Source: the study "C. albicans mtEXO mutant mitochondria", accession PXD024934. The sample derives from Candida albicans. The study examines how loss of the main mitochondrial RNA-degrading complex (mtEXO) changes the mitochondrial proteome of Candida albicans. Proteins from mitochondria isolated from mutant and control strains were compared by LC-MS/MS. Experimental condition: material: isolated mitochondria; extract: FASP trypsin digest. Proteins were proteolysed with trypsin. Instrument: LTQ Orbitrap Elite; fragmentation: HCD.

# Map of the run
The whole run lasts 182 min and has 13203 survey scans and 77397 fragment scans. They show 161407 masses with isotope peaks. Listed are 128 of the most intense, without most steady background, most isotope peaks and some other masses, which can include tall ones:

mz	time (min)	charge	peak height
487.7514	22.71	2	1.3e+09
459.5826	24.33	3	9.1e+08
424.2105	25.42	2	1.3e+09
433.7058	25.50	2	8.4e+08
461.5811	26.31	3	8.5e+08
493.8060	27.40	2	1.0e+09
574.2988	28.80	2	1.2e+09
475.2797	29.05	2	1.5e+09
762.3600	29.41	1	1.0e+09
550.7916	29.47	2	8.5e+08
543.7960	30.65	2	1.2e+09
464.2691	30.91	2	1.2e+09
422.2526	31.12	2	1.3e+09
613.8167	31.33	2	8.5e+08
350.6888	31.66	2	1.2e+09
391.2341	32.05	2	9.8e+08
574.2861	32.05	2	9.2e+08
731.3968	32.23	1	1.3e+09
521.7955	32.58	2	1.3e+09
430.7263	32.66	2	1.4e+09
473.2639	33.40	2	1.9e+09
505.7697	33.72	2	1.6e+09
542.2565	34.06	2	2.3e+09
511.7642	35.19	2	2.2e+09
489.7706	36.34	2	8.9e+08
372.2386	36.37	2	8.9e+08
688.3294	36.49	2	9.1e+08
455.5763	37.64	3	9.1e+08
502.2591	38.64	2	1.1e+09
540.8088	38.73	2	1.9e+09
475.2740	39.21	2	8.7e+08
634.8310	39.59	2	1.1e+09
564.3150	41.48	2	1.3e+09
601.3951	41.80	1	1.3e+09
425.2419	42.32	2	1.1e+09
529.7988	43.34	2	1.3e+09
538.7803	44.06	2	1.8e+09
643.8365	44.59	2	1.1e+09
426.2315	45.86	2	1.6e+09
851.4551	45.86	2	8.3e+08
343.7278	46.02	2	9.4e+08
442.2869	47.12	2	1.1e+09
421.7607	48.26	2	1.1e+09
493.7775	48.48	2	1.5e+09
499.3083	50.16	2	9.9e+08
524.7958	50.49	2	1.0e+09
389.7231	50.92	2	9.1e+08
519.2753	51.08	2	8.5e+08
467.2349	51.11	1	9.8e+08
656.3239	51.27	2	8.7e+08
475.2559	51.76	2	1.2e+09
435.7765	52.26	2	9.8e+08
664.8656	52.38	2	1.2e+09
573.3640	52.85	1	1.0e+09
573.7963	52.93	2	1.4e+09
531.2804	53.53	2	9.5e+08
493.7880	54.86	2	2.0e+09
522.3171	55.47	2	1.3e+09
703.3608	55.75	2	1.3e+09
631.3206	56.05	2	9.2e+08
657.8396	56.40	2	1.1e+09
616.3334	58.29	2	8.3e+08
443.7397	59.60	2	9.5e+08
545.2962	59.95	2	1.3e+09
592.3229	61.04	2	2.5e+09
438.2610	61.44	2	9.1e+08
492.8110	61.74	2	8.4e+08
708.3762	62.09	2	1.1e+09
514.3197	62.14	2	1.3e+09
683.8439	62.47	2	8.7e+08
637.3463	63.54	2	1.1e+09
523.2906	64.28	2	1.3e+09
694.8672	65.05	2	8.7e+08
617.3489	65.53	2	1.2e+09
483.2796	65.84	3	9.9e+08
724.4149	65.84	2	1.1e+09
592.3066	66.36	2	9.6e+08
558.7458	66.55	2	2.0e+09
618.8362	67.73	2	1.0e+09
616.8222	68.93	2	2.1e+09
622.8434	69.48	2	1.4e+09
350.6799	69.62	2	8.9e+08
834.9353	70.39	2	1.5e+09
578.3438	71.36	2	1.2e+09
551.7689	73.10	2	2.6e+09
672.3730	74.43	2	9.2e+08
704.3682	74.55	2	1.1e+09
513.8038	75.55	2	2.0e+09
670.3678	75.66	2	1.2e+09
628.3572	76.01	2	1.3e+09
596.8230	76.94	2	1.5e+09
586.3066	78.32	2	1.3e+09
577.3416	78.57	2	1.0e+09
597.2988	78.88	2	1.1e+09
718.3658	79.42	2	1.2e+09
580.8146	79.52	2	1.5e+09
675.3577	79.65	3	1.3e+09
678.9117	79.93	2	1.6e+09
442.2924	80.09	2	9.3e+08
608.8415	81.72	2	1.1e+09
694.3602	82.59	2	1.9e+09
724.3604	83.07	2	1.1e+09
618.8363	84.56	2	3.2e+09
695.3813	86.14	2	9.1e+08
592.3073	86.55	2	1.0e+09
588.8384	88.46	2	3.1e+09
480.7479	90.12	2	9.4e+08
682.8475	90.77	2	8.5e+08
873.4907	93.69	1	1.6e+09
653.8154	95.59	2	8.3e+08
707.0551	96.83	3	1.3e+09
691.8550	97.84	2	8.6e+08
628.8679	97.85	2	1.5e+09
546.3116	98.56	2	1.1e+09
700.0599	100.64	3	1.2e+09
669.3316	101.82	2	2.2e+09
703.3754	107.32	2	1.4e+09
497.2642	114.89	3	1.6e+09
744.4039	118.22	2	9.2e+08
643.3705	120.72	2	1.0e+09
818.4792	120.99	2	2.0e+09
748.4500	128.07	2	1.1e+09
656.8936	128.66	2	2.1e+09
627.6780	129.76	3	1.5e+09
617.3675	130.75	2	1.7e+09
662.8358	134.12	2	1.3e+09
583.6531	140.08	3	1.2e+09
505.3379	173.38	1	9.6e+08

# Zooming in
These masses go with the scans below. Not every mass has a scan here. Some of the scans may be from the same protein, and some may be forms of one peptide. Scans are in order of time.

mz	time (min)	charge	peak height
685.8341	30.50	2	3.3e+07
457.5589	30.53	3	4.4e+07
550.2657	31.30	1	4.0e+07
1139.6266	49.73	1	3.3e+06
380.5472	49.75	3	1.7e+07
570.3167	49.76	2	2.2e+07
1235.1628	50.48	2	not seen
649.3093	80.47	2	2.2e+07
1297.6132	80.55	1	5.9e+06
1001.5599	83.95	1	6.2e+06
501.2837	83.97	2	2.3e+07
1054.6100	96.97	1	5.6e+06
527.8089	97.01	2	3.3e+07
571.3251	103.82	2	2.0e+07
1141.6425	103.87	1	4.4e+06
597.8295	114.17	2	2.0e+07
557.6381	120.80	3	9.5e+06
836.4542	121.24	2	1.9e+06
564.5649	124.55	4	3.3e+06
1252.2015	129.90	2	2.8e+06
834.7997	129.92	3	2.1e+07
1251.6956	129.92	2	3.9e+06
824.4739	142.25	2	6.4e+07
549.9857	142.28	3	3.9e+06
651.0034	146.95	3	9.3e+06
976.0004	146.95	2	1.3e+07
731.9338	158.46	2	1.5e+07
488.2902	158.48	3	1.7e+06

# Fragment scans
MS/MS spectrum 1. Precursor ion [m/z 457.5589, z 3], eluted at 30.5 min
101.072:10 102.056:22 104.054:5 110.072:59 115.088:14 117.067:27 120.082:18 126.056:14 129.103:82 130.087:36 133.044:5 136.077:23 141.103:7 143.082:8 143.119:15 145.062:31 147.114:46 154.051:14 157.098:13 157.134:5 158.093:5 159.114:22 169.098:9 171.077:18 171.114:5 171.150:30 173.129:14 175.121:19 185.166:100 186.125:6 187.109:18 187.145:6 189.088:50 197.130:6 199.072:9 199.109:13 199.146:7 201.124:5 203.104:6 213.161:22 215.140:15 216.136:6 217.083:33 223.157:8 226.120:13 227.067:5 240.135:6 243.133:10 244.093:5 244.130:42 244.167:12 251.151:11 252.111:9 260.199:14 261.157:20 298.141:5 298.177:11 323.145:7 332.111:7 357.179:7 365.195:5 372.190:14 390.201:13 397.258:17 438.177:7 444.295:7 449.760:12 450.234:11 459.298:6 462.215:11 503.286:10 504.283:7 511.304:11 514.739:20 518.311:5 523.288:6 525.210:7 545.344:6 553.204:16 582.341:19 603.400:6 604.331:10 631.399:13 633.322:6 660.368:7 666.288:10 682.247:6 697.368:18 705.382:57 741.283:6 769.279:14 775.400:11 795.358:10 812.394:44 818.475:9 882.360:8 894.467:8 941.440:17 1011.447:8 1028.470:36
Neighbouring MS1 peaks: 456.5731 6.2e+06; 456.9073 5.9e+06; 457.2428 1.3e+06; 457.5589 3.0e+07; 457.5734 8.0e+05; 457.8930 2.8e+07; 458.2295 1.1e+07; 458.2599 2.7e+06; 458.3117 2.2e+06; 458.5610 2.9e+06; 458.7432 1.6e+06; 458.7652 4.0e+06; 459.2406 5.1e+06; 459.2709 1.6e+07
Top candidate: SGVVSEDDANHIK
P(correct): 99%
Protein: V-type proton ATPase subunit H (VMA13, A0A1D8PSX0)
Marked peaks: y1-H2O = 129.103, imm(H) = 110.072, y1 = 147.114, y7 = 812.394, b3 = 244.130, y9 = 1028.470, y1-NH3 = 130.087, b2 = 145.062, a2 = 117.067, imm(E) = 102.056, y9^2+ = 514.739, y5 = 582.341, y6 = 697.368, y3 = 397.258, y8 = 941.440, y2 = 260.199, b3-H2O = 226.120, y4 = 511.304, y8-H2O^2+ = 462.215, y9-NH3 = 1011.447, int(SED) = 332.111, int(DANH) = 438.177, a3 = 216.136, int(NHI) = 365.195

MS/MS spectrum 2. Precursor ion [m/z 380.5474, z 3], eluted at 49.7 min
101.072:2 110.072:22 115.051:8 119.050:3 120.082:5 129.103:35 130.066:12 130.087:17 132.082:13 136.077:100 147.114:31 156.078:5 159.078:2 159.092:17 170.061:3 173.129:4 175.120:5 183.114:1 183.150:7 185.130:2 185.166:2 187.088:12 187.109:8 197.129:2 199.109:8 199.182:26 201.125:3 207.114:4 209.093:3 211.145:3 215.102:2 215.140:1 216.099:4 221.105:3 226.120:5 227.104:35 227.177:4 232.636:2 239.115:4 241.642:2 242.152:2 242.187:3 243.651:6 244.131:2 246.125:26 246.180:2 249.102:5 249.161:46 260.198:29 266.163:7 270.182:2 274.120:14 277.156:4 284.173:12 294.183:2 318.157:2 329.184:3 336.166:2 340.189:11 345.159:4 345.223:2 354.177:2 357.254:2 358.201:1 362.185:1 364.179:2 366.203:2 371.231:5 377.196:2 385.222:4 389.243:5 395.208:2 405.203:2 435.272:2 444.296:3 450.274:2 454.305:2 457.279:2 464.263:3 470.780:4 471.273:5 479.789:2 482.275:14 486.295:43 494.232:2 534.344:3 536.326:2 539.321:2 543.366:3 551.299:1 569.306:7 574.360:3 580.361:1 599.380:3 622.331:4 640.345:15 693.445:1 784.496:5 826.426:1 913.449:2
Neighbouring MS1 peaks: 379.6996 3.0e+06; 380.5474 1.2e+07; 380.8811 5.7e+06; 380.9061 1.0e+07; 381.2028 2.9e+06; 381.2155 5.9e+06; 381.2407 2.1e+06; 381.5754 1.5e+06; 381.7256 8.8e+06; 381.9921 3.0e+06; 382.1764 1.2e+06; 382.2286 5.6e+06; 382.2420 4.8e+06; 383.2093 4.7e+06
Top candidate: LISWASPTHK
P(correct): 99%
Protein: V-type proton ATPase subunit H (VMA13, A0A1D8PSX0)
Marked peaks: y1-H2O = 129.103, y1 = 147.114, a2 = 199.182, imm(H) = 110.072, y1-NH3 = 130.087, imm(W) = 159.092, y6 = 640.345, y4 = 482.275, y2 = 284.173, y5 = 569.306, y2-H2O = 266.163, y6-H2O = 622.331, b2 = 227.177, y3 = 385.222, int(SWA) = 345.159, y4-H2O = 464.263, y7-NH3^2+ = 405.203, int(PTH) = 336.166, int(PTH-H2O) = 318.157, y4-H2O^2+ = 232.636, y4^2+ = 241.642, y7 = 826.426, y5-H2O = 551.299

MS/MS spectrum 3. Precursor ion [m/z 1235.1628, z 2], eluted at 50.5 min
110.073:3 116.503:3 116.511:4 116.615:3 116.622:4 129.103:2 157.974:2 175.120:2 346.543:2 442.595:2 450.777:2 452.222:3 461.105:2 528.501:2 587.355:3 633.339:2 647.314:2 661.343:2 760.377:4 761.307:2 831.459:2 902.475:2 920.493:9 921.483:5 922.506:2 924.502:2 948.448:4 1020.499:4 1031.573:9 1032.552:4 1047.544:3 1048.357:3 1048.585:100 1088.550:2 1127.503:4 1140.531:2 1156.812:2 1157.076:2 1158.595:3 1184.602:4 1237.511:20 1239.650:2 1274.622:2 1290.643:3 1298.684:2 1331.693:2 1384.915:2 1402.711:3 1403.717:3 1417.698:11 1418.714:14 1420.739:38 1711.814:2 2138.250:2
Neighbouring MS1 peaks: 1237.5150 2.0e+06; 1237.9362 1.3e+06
Top candidate: no peptide assigned

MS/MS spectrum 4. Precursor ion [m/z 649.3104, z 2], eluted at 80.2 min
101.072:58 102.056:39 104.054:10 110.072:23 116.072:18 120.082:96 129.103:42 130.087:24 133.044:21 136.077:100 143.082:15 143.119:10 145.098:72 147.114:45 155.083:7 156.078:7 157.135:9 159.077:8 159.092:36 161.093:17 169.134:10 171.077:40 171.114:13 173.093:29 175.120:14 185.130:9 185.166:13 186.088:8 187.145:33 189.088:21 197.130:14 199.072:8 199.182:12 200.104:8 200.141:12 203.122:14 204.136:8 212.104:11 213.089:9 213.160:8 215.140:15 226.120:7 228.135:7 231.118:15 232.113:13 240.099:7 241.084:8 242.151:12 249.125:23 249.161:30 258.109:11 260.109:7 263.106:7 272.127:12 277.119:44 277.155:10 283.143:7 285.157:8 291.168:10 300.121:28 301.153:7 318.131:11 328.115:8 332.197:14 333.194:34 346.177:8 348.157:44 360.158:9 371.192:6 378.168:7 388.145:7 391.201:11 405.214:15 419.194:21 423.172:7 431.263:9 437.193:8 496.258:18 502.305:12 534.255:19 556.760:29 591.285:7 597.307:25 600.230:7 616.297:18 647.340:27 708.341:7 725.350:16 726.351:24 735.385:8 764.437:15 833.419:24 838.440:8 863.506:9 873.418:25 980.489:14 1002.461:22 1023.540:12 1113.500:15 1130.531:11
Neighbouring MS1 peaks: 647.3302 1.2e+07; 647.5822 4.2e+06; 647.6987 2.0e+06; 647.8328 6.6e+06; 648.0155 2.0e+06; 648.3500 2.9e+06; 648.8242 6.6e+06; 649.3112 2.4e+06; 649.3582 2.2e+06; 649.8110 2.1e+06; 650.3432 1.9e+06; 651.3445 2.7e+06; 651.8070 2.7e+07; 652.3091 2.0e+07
Top candidate: STEFWLENSGK
P(correct): 99%
Protein: V-type proton ATPase subunit H (VMA13, A0A1D8PSX0)
Marked peaks: imm(F) = 120.082, y1 = 147.114, y1-H2O = 129.103, b2-H2O = 171.077, imm(E) = 102.056, imm(W) = 159.092, b3-H2O = 300.121, y6 = 647.340, y1-NH3 = 130.087, y7 = 833.419, b2 = 189.088, y5 = 534.255, a2 = 161.093, y4 = 405.214, y8 = 980.489, b3 = 318.131, y3 = 291.168, int(TEF-H2O) = 360.158, y2 = 204.136, int(TEF) = 378.168

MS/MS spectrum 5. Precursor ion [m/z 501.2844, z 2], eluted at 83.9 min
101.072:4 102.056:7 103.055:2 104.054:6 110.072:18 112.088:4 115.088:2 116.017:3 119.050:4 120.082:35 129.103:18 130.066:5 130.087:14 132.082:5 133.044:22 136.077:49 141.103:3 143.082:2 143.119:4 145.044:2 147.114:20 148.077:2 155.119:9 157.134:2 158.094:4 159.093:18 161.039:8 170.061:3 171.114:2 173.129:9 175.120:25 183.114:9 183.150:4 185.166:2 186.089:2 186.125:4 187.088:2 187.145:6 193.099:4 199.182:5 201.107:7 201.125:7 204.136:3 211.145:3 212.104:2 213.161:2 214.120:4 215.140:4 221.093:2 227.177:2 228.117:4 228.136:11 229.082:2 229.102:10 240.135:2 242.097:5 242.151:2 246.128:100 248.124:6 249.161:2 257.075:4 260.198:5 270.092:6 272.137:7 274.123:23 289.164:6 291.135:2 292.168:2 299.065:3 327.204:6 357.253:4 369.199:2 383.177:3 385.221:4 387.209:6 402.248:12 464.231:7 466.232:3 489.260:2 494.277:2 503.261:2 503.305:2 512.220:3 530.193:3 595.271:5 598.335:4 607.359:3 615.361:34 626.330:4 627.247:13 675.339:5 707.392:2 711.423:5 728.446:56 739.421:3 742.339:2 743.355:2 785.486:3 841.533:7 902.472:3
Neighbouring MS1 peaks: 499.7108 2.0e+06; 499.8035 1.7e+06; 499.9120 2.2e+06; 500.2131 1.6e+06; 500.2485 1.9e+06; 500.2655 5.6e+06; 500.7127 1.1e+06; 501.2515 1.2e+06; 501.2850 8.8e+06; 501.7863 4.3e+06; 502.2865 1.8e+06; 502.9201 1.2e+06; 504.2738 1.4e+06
Top candidate: C(+57.02)LLNVLNR
P(correct): 99%
Protein: V-type proton ATPase subunit H (VMA13, A0A1D8PSX0)
Marked peaks: a2 = 246.128, y6 = 728.446, y5 = 615.361, y1 = 175.120, b2 = 274.123, a1 = 133.044, y3 = 402.248, y2-NH3 = 272.137, y7 = 841.533, y2 = 289.164, int(LNV) = 327.204, b3 = 387.209, y6-NH3 = 711.423, y3-NH3 = 385.221, y5-NH3 = 598.335, imm(R-NH3) = 112.088, y1-NH3 = 158.094, b3-H2O = 369.199

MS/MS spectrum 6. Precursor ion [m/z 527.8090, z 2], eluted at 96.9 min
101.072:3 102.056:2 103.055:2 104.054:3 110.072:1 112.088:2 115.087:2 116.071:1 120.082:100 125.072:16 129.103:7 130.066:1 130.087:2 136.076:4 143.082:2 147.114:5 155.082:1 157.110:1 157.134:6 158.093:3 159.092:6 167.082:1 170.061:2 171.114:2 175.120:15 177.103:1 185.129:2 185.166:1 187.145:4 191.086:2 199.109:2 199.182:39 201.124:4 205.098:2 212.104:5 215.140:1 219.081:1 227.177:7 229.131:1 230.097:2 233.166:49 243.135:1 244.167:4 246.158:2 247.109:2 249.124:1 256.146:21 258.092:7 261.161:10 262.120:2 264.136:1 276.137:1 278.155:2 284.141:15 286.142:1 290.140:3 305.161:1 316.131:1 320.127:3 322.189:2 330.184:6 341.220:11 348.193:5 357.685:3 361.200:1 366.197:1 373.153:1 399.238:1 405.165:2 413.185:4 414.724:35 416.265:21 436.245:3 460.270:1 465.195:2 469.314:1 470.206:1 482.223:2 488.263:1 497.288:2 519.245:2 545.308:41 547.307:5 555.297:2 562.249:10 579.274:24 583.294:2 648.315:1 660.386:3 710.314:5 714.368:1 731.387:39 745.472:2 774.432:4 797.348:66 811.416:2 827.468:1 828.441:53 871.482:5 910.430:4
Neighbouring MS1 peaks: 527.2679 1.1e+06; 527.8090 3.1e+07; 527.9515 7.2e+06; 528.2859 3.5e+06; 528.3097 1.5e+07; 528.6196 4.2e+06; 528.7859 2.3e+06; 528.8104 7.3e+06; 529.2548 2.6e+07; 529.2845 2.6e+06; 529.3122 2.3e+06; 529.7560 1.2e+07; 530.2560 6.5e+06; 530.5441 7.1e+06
Top candidate: IIPWEGLAR
P(correct): 99%
Protein: V-type proton ATPase subunit H (VMA13, A0A1D8PSX0)
Marked peaks: y7 = 828.441, y5 = 545.308, y6 = 731.387, a2 = 199.182, y7^2+ = 414.724, y4 = 416.265, y1 = 175.120, b2 = 227.177, imm(W) = 159.092, int(PWE) = 413.185, y6-NH3^2+ = 357.685, y1-NH3 = 158.093, imm(E) = 102.056, y7-NH3 = 811.416, y2 = 246.158, int(PWEGL) = 583.294, imm(R-NH3) = 112.088, y2-NH3 = 229.131, int(WEG) = 373.153, y6-NH3 = 714.368, int(PWEG) = 470.206, y4-NH3 = 399.238, y6^2+ = 366.197, y1-H2O = 157.110

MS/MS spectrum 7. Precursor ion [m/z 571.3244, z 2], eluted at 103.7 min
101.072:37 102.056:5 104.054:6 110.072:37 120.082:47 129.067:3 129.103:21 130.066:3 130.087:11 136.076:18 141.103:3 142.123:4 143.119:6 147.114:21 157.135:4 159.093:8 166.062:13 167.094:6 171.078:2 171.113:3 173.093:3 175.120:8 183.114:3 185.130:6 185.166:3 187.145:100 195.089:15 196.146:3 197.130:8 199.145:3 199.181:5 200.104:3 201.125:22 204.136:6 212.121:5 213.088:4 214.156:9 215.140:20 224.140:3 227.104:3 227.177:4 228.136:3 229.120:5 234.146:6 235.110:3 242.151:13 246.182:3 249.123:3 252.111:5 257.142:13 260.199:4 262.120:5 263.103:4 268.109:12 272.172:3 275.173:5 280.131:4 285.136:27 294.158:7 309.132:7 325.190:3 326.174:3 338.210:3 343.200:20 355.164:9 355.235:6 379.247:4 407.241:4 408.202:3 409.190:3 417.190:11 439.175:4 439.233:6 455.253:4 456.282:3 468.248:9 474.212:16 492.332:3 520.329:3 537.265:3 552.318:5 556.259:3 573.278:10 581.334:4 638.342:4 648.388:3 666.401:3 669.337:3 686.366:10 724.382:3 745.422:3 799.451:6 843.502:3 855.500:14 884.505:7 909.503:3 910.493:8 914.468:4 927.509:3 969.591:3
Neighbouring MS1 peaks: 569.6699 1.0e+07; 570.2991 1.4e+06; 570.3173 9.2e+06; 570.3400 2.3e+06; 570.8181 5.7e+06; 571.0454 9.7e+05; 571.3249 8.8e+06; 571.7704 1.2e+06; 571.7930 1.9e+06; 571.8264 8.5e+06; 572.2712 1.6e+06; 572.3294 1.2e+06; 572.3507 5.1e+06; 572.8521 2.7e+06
Top candidate: TIQLLVGHNF
P(correct): 99%
Protein: V-type proton ATPase subunit H (VMA13, A0A1D8PSX0)
Marked peaks: a2 = 187.145, imm(F) = 120.082, imm(H) = 110.072, imm(Q) = 101.072, b3 = 343.200, b2 = 215.140, y4 = 474.212, y3 = 417.190, y5 = 573.278, y6 = 686.366, b2-H2O = 197.130, int(VGH) = 294.158, int(GHN) = 309.132, int(IQL) = 355.235, y7 = 799.451, y2-H2O = 262.120, int(LVGH) = 407.241, y2 = 280.131, y2-NH3 = 263.103, y8 = 927.509, y6-NH3 = 669.337, int(VGHN) = 408.202, b3-NH3 = 326.174, y5-NH3 = 556.259, b3-H2O = 325.190, b4 = 456.282

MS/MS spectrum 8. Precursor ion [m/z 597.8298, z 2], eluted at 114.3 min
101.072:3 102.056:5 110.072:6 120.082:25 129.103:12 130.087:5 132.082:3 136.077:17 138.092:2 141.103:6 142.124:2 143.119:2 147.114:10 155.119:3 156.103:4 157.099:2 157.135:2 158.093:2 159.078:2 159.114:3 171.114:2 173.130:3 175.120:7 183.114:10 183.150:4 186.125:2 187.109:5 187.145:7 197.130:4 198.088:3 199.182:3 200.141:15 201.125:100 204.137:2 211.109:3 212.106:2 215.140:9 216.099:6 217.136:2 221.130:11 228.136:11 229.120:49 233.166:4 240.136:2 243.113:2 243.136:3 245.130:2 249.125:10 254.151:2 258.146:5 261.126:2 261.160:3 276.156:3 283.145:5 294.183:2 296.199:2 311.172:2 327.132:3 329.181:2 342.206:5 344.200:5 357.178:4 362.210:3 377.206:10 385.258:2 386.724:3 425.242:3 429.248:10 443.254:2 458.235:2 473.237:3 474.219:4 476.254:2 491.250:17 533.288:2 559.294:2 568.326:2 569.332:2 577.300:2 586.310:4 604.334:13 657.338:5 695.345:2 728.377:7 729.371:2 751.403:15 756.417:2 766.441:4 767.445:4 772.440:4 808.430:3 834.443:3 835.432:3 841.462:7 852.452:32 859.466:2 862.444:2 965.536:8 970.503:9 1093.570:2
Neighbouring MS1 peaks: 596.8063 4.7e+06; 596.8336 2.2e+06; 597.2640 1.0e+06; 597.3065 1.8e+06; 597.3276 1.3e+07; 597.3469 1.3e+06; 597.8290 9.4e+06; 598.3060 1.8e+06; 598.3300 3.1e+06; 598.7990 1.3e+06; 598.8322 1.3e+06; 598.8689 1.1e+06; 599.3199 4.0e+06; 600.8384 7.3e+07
Top candidate: DLITFINTEK selected as M+1
P(correct): 99%
Protein: V-type proton ATPase subunit H (VMA13, A0A1D8PSX0)
Marked peaks: a2 = 201.125, b2 = 229.120, y7 = 852.452, imm(F) = 120.082, y4 = 491.250, y6 = 751.403, int(IN-CO) = 200.141, y5 = 604.334, y1-H2O = 129.103, int(IN) = 228.136, int(TF-CO) = 221.130, y3 = 377.206, y1 = 147.114, int(TF) = 249.125, int(IT) = 215.140, y8 = 965.536, int(IT-CO) = 187.145, int(NT) = 216.099, imm(E) = 102.056, y2-H2O = 258.146, y1-NH3 = 130.087, b3 = 342.206, int(ITF-H2O) = 344.200, y4-NH3 = 474.219, int(FI-CO) = 233.166, int(IT-H2O) = 197.130, b2-H2O = 211.109, int(ITF) = 362.210, y7-NH3 = 835.432, y7-H2O = 834.443, int(NT-H2O) = 198.088, int(FI) = 261.160, y2 = 276.156, y4-H2O = 473.237, b4-H2O = 425.242, int(TFIN) = 476.254, int(INT) = 329.181, b4 = 443.254, int(INT-H2O) = 311.172

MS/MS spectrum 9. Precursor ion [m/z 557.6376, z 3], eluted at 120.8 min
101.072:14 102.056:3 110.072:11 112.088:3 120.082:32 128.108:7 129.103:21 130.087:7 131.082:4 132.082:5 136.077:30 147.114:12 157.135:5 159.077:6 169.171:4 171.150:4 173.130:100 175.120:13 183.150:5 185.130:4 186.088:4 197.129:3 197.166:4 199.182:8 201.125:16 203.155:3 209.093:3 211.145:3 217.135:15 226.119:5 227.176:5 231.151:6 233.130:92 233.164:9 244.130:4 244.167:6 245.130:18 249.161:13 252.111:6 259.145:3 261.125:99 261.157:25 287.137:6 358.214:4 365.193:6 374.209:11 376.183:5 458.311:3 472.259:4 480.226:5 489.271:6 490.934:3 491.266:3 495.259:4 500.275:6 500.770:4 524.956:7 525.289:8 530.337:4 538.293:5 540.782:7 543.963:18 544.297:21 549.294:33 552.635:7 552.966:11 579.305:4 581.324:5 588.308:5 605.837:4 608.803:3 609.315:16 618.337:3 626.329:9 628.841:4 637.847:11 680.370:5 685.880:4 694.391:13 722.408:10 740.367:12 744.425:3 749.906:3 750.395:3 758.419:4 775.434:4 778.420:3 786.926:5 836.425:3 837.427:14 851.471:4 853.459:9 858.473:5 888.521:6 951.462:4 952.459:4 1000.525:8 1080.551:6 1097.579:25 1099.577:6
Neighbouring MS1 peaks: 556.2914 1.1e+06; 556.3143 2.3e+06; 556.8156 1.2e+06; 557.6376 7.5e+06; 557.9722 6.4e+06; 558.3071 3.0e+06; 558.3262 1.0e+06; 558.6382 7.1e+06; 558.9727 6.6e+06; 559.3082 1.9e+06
Top candidate: SLPYIPFINHLDNK
P(correct): 99%
Protein: V-type proton ATPase subunit H (VMA13, A0A1D8PSX0)
Marked peaks: a2 = 173.130, y9^2+ = 549.294, imm(F) = 120.082, imm(Y) = 136.077, y9 = 1097.579, y2 = 261.157, y1-H2O = 129.103, b2 = 201.125, int(PFINH) = 609.315, y6 = 740.367, y1 = 147.114, imm(H) = 110.072, int(LPY) = 374.209, int(PFINHL) = 722.408, y7 = 853.459, y5 = 626.329, y8 = 1000.525, y9-NH3^2+ = 540.782, y1-NH3 = 130.087, int(INH) = 365.193, y9-NH3 = 1080.551, y4 = 489.271, y3 = 376.183, int(NHLD) = 480.226, int(PFIN) = 472.259, y2^2+ = 131.082, int(IPF) = 358.214, y2-NH3 = 244.130, y10^2+ = 605.837, y8^2+ = 500.770, y12^3+ 13C = 491.266, y12^3+ = 490.934, int(PYIPF) = 618.337, y7-NH3 = 836.425

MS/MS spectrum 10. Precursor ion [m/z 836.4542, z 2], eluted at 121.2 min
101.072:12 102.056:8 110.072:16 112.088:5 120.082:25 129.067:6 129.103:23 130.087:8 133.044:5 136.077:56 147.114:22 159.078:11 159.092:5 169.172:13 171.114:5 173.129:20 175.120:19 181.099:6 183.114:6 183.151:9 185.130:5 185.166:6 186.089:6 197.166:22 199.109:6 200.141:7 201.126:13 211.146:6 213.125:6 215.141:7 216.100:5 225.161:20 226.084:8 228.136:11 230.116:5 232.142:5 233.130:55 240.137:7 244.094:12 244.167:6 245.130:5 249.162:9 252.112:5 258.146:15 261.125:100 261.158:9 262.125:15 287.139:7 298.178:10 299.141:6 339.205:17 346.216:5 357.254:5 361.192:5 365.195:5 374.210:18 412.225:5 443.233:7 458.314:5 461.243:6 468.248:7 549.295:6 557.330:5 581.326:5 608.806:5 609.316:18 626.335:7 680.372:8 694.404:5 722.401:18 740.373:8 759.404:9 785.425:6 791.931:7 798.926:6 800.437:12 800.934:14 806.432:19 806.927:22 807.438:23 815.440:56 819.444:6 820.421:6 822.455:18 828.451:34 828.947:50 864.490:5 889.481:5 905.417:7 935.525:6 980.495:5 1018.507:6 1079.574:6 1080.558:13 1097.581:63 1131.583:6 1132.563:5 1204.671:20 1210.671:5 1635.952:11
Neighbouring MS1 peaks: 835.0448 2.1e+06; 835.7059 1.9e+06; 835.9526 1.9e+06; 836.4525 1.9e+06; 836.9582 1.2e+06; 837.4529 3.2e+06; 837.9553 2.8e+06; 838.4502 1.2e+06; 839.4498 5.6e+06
Top candidate: SLPYIPFINHLDNK selected as M+1
P(correct): 99%
Protein: V-type proton ATPase subunit H (VMA13, A0A1D8PSX0)
Marked peaks: y9 = 1097.581, imm(Y) = 136.077, imm(F) = 120.082, y1-H2O = 129.103, y1 = 147.114, a2 = 173.129, int(LPY) = 374.210, int(PFINH) = 609.316, int(PFINHL) = 722.401, imm(H) = 110.072, b2 = 201.126, y9-NH3 = 1080.558, b7-H2O = 800.437, b3 = 298.178, y2 = 261.158, y1-NH3 = 130.087, y6 = 740.373, b4-H2O = 443.233, y5 = 626.335, b4 = 461.243, y9^2+ = 549.295, b2-H2O = 183.114, y9-H2O = 1079.574, int(INH) = 365.195, y10 = 1210.671

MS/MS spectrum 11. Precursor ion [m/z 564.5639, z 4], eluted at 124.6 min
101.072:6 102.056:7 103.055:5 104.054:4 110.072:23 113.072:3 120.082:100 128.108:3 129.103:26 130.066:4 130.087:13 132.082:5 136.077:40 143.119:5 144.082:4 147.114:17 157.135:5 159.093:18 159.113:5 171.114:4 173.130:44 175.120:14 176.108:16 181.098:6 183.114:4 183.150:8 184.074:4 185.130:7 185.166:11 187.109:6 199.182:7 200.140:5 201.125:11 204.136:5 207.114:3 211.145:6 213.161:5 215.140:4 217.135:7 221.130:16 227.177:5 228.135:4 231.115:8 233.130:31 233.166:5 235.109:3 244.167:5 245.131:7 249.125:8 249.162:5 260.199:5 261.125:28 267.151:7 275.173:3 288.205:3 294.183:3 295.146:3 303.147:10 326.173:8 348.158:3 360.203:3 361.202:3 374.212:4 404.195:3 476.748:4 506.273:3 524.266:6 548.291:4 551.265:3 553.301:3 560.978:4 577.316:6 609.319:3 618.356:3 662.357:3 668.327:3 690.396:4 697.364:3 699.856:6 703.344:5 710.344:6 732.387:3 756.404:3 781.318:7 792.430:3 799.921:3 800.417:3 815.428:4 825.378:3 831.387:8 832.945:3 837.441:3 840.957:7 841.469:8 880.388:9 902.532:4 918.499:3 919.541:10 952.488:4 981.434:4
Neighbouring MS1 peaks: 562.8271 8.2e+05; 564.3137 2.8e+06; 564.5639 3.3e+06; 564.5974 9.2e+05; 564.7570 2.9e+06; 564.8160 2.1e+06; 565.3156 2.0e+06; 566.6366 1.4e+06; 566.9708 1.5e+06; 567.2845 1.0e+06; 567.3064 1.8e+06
Top candidate: SLPYIPFINHLDNKDNLIK selected as M+1
P(correct): 65%
Competing matches: anything else (35%)
Protein: V-type proton ATPase subunit H (VMA13, A0A1D8PSX0), if the peptide is right
Marked peaks: imm(F) = 120.082, a2 = 173.130, imm(Y) = 136.077, y1-H2O = 129.103, imm(H) = 110.072, y1 = 147.114, y1-NH3 = 130.087, b2 = 201.125, y14^2+ = 840.957, y2 = 260.199, y4^2+ = 244.167, int(LPY) = 374.212, y14^3+ = 560.978, b2-H2O = 183.114, b12-NH3^2+ = 697.364, int(PFINH) = 609.319, y13^2+ = 792.430, y11^2+ = 662.357

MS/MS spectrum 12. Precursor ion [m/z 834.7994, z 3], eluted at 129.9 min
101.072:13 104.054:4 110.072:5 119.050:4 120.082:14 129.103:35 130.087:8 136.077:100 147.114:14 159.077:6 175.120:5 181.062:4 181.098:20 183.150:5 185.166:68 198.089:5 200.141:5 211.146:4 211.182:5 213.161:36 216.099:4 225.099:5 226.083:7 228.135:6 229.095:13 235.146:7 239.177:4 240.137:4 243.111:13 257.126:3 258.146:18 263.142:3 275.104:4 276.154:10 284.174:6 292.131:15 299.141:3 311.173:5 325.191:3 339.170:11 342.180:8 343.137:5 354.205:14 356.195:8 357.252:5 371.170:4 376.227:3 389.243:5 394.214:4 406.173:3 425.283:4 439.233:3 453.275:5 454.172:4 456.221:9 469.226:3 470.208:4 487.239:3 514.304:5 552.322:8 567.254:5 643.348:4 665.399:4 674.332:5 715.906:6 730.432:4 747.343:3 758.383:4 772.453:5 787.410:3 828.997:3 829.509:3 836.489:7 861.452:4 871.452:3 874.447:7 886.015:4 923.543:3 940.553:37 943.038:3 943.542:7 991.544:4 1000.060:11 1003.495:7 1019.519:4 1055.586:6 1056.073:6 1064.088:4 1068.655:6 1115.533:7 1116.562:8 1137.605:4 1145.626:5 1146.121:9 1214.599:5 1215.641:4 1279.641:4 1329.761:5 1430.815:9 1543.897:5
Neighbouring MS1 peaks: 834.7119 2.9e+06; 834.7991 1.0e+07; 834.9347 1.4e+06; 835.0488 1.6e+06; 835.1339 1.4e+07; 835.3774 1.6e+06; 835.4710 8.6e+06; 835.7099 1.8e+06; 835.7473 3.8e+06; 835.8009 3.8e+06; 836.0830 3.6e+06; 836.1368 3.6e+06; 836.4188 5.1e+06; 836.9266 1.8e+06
Top candidate: LVYQNNNLLTNFKPINNLIEK
P(correct): 99%
Protein: V-type proton ATPase subunit H (VMA13, A0A1D8PSX0)
Marked peaks: imm(Y) = 136.077, a2 = 185.166, y8 = 940.553, b2 = 213.161, y1-H2O = 129.103, y2-H2O = 258.146, int(YQ) = 292.131, y1 = 147.114, imm(F) = 120.082, int(NN) = 229.095, int(QN) = 243.111, imm(Q) = 101.072, y17^2+ = 1000.060, y2 = 276.154, y12 = 1430.815, y19^2+ 13C = 1146.121, int(NNNL) = 456.221, int(PINNL) = 552.322, int(NNL) = 342.180, y1-NH3 = 130.087, int(VY-CO) = 235.146, y16^2+ 13C = 943.542, y12^2+ = 715.906, y9 = 1068.655, int(NL) = 228.135, y18-NH3^2+ = 1055.586, y3 = 389.243, y13 = 1543.897, int(NNN) = 343.137, int(TN-H2O) = 198.089, int(NL-CO) = 200.141, y13^2+ = 772.453, int(PI-CO) = 183.150, y11 = 1329.761, y19^2+ = 1145.626, y17-NH3^2+ = 991.544, y18^2+ = 1064.088, int(TN) = 216.099, int(PI) = 211.146, y15^2+ = 886.015, int(PINNLI) = 665.399, y16^2+ = 943.038, int(PINN) = 439.233, int(YQN) = 406.173, int(PIN) = 325.191, y14^2+ = 828.997, b3 = 376.227, int(VY) = 263.142

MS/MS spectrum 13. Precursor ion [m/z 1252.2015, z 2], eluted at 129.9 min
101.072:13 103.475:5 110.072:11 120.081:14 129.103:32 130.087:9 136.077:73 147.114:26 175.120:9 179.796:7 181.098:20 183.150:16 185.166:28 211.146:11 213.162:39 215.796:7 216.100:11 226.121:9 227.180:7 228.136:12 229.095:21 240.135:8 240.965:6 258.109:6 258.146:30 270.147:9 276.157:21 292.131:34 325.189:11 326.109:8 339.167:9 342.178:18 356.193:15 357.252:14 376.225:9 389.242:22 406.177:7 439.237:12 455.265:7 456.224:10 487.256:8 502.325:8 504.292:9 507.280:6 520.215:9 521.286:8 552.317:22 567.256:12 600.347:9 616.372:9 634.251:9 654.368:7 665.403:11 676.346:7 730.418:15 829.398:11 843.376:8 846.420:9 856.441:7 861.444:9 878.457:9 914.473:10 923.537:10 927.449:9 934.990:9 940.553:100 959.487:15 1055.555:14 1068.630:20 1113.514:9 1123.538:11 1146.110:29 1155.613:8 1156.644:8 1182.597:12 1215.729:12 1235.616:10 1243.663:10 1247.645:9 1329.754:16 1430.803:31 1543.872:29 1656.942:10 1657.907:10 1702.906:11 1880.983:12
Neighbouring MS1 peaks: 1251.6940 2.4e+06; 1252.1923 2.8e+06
Top candidate: LVYQNNNLLTNFKPINNLIEK selected as M+1
P(correct): 99%
Protein: V-type proton ATPase subunit H (VMA13, A0A1D8PSX0)
Marked peaks: y8 = 940.553, imm(Y) = 136.077, b2 = 213.162, int(YQ) = 292.131, y1-H2O = 129.103, y12 = 1430.803, y2-H2O = 258.146, y13 = 1543.872, a2 = 185.166, y1 = 147.114, y3 = 389.242, int(PINNL) = 552.317, int(NN) = 229.095, y2 = 276.157, y9 = 1068.630, int(NNL) = 342.178, y11 = 1329.754, int(PI-CO) = 183.150, b8 = 959.487, y6 = 730.418, b9-NH3 = 1055.555, imm(F) = 120.081, imm(Q) = 101.072, int(NL) = 228.136, y10 = 1215.729, b7-NH3 = 829.398, int(PI) = 211.146, int(PIN) = 325.189, int(TN) = 216.100, int(PINNLI) = 665.403, y8-NH3 = 923.537, y14 = 1656.942, int(NNNL) = 456.224, b7 = 846.420, int(YQNN) = 520.215, y5 = 616.372, b4 = 504.292, b16-H2O^2+ = 934.990, y1-NH3 = 130.087, b3 = 376.225, b4-NH3 = 487.256, y4 = 502.325, b10-H2O = 1155.613, int(YQN) = 406.177, int(NNLL) = 455.265

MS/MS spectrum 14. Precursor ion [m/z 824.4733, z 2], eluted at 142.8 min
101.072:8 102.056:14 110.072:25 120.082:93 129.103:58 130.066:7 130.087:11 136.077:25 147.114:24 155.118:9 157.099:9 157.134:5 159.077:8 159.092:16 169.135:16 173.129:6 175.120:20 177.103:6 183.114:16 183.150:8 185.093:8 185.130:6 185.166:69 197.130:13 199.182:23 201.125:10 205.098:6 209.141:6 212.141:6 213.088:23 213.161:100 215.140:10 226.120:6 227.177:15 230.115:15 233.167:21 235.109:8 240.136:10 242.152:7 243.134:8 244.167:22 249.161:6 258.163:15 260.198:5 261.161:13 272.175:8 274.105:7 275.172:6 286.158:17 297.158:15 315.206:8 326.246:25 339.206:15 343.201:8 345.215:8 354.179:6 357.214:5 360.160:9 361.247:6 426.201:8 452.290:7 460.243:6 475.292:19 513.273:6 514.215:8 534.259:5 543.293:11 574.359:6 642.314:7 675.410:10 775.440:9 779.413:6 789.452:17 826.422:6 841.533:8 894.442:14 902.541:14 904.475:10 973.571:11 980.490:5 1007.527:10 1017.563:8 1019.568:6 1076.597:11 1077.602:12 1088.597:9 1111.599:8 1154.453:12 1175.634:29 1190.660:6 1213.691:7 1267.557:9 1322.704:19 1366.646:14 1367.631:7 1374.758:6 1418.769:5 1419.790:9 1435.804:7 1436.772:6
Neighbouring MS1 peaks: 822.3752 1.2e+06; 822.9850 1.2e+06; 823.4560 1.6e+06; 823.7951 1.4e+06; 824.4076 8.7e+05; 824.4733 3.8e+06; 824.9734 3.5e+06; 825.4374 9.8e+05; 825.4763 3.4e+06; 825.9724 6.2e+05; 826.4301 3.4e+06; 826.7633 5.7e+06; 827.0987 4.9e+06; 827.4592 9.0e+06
Top candidate: VLLFSDALNTVNTLK
P(correct): 99%
Protein: V-type proton ATPase subunit H (VMA13, A0A1D8PSX0)
Marked peaks: b2 = 213.161, imm(F) = 120.082, a2 = 185.166, y1-H2O = 129.103, y11 = 1175.634, b3 = 326.246, y1 = 147.114, y4 = 475.292, y12 = 1322.704, y7 = 789.452, y8 = 902.541, y9 = 973.571, y1-NH3 = 130.087, y6 = 675.410, y10 = 1088.597, int(SDA) = 274.105, y5 = 574.359, y3 = 361.247, y2 = 260.198, y13-NH3 = 1418.769

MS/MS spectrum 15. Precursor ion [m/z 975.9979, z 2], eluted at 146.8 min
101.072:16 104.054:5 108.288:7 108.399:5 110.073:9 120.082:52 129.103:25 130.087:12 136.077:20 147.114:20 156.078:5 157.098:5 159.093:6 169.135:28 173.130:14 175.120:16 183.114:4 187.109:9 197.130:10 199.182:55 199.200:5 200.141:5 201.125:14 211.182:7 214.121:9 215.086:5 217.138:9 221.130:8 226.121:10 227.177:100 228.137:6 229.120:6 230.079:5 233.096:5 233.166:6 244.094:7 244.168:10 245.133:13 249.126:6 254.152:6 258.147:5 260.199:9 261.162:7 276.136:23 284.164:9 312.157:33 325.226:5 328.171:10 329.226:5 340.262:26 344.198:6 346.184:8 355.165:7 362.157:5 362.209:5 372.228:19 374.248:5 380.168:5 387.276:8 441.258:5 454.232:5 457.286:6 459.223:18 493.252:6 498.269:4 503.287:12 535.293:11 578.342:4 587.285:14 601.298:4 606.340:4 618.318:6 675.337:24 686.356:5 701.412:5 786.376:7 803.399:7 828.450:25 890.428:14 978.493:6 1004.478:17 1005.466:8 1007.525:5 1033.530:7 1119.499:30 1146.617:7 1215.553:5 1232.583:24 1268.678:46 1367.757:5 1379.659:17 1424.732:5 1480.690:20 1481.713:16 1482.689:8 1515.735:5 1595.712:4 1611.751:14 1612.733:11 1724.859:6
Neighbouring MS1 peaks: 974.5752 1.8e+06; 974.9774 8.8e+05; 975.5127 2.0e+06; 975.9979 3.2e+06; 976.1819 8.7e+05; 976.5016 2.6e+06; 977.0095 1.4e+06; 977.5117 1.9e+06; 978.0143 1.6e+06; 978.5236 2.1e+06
Top candidate: LLIMTFLDNSQGDNELK
P(correct): 99%
Protein: V-type proton ATPase subunit H (VMA13, A0A1D8PSX0)
Marked peaks: b2 = 227.177, a2 = 199.182, imm(F) = 120.082, y10 = 1119.499, b3 = 340.262, y1-H2O = 129.103, y6 = 675.337, y11 = 1232.583, y1 = 147.114, y13 = 1480.690, y9 = 1004.478, y12 = 1379.659, imm(Q) = 101.072, y8 = 890.428, y14 = 1611.751, y4 = 503.287, y1-NH3 = 130.087, int(IMT-H2O) = 328.171, y2 = 260.199, int(IMT) = 346.184, y7 = 803.399, y7-NH3 = 786.376, y5 = 618.318, int(IMTF) = 493.252, int(TFL-H2O) = 344.198, b6-H2O = 701.412, int(MTF-H2O) = 362.157, int(TFL) = 362.209, y11-NH3 = 1215.553, imm(M) = 104.054, int(MTF) = 380.168

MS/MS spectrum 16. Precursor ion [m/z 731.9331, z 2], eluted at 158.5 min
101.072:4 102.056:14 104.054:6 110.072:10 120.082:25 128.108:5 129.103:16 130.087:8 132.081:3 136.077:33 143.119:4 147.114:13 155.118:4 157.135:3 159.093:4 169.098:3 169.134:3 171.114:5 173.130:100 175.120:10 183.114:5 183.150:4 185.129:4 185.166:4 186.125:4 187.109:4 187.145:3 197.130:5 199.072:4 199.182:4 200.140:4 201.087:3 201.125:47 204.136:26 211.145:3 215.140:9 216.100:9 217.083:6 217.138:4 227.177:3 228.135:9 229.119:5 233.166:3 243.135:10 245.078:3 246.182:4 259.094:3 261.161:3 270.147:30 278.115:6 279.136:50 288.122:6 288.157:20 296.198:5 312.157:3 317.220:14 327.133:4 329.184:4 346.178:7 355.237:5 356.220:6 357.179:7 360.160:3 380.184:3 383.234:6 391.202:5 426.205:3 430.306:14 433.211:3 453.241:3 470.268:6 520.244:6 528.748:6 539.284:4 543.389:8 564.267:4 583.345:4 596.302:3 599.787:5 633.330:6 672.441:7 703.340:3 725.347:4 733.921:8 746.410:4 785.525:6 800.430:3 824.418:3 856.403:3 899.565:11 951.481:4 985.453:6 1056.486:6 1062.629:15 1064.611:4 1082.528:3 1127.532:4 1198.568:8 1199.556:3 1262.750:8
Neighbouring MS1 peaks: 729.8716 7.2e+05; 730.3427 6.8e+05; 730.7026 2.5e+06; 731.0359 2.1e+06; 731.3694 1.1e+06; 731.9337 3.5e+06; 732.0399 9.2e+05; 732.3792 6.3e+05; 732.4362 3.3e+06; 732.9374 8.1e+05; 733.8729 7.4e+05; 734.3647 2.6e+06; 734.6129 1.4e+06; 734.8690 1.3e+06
Top candidate: SLSLYNLEILLGK
P(correct): 99%
Protein: V-type proton ATPase subunit H (VMA13, A0A1D8PSX0)
Marked peaks: a2 = 173.130, b2 = 201.125, imm(Y) = 136.077, b3-H2O = 270.147, y2 = 204.136, b3 = 288.157, y1-H2O = 129.103, y9 = 1062.629, y4 = 430.306, y3 = 317.220, imm(E) = 102.056, y1 = 147.114, y8 = 899.565, int(LE) = 243.135, int(LE-CO) = 215.140, int(NL) = 228.135, y5 = 543.389, y1-NH3 = 130.087, y11 = 1262.750, int(NLE) = 357.179, y6 = 672.441, int(YN) = 278.115, int(YNLE) = 520.244, b4-H2O = 383.234, int(NLEI) = 470.268, int(LEI) = 356.220, y7 = 785.525, int(LG) = 171.114, int(LYN) = 391.202, b2-H2O = 183.114, y2-H2O = 186.125, int(NL-CO) = 200.140, y2-NH3 = 187.109, int(IL-CO) = 199.182, int(LG-CO) = 143.119, int(IL) = 227.177

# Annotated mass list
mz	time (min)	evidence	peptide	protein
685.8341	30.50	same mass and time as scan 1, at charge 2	SGVVSEDDANHIK	VMA13
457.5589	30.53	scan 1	SGVVSEDDANHIK	VMA13
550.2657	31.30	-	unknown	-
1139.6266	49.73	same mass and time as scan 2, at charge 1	LISWASPTHK	VMA13
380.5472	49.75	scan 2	LISWASPTHK	VMA13
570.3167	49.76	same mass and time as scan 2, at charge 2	LISWASPTHK	VMA13
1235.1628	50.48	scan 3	unknown	-
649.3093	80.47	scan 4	STEFWLENSGK	VMA13
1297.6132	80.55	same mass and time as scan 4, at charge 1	STEFWLENSGK	VMA13
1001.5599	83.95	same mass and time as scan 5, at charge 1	C(+57.02)LLNVLNR	VMA13
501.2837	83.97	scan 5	C(+57.02)LLNVLNR	VMA13
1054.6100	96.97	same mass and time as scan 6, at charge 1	IIPWEGLAR	VMA13
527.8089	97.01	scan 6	IIPWEGLAR	VMA13
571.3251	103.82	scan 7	TIQLLVGHNF	VMA13
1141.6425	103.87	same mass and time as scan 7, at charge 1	TIQLLVGHNF	VMA13
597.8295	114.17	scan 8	DLITFINTEK selected as M+1	VMA13
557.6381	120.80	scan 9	SLPYIPFINHLDNK	VMA13
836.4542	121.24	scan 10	SLPYIPFINHLDNK selected as M+1	VMA13
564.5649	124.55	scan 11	SLPYIPFINHLDNKDNLIK selected as M+1 (uncertain)	VMA13, if the peptide is right
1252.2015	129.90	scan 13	LVYQNNNLLTNFKPINNLIEK selected as M+1	VMA13
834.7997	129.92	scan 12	LVYQNNNLLTNFKPINNLIEK	VMA13
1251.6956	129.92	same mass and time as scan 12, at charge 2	LVYQNNNLLTNFKPINNLIEK	VMA13
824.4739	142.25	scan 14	VLLFSDALNTVNTLK	VMA13
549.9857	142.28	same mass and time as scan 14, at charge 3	VLLFSDALNTVNTLK	VMA13
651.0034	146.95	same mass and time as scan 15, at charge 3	LLIMTFLDNSQGDNELK	VMA13
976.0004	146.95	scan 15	LLIMTFLDNSQGDNELK	VMA13
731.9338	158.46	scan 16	SLSLYNLEILLGK	VMA13
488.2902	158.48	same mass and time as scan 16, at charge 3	SLSLYNLEILLGK	VMA13

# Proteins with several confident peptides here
- Scans 1, 2, 4, 5, 6, 7, 8, 9, 10, 12, 13, 14, 15 and 16: 12 peptides of V-type proton ATPase subunit H (VMA13, A0A1D8PSX0). These scans cover residues 26-47, 71-78, 116-129, 135-147, 195-215, 298-312, 359-379, 423-432, 438-454 and 460-469 of its 469 residues. Scan 11 may belong here too.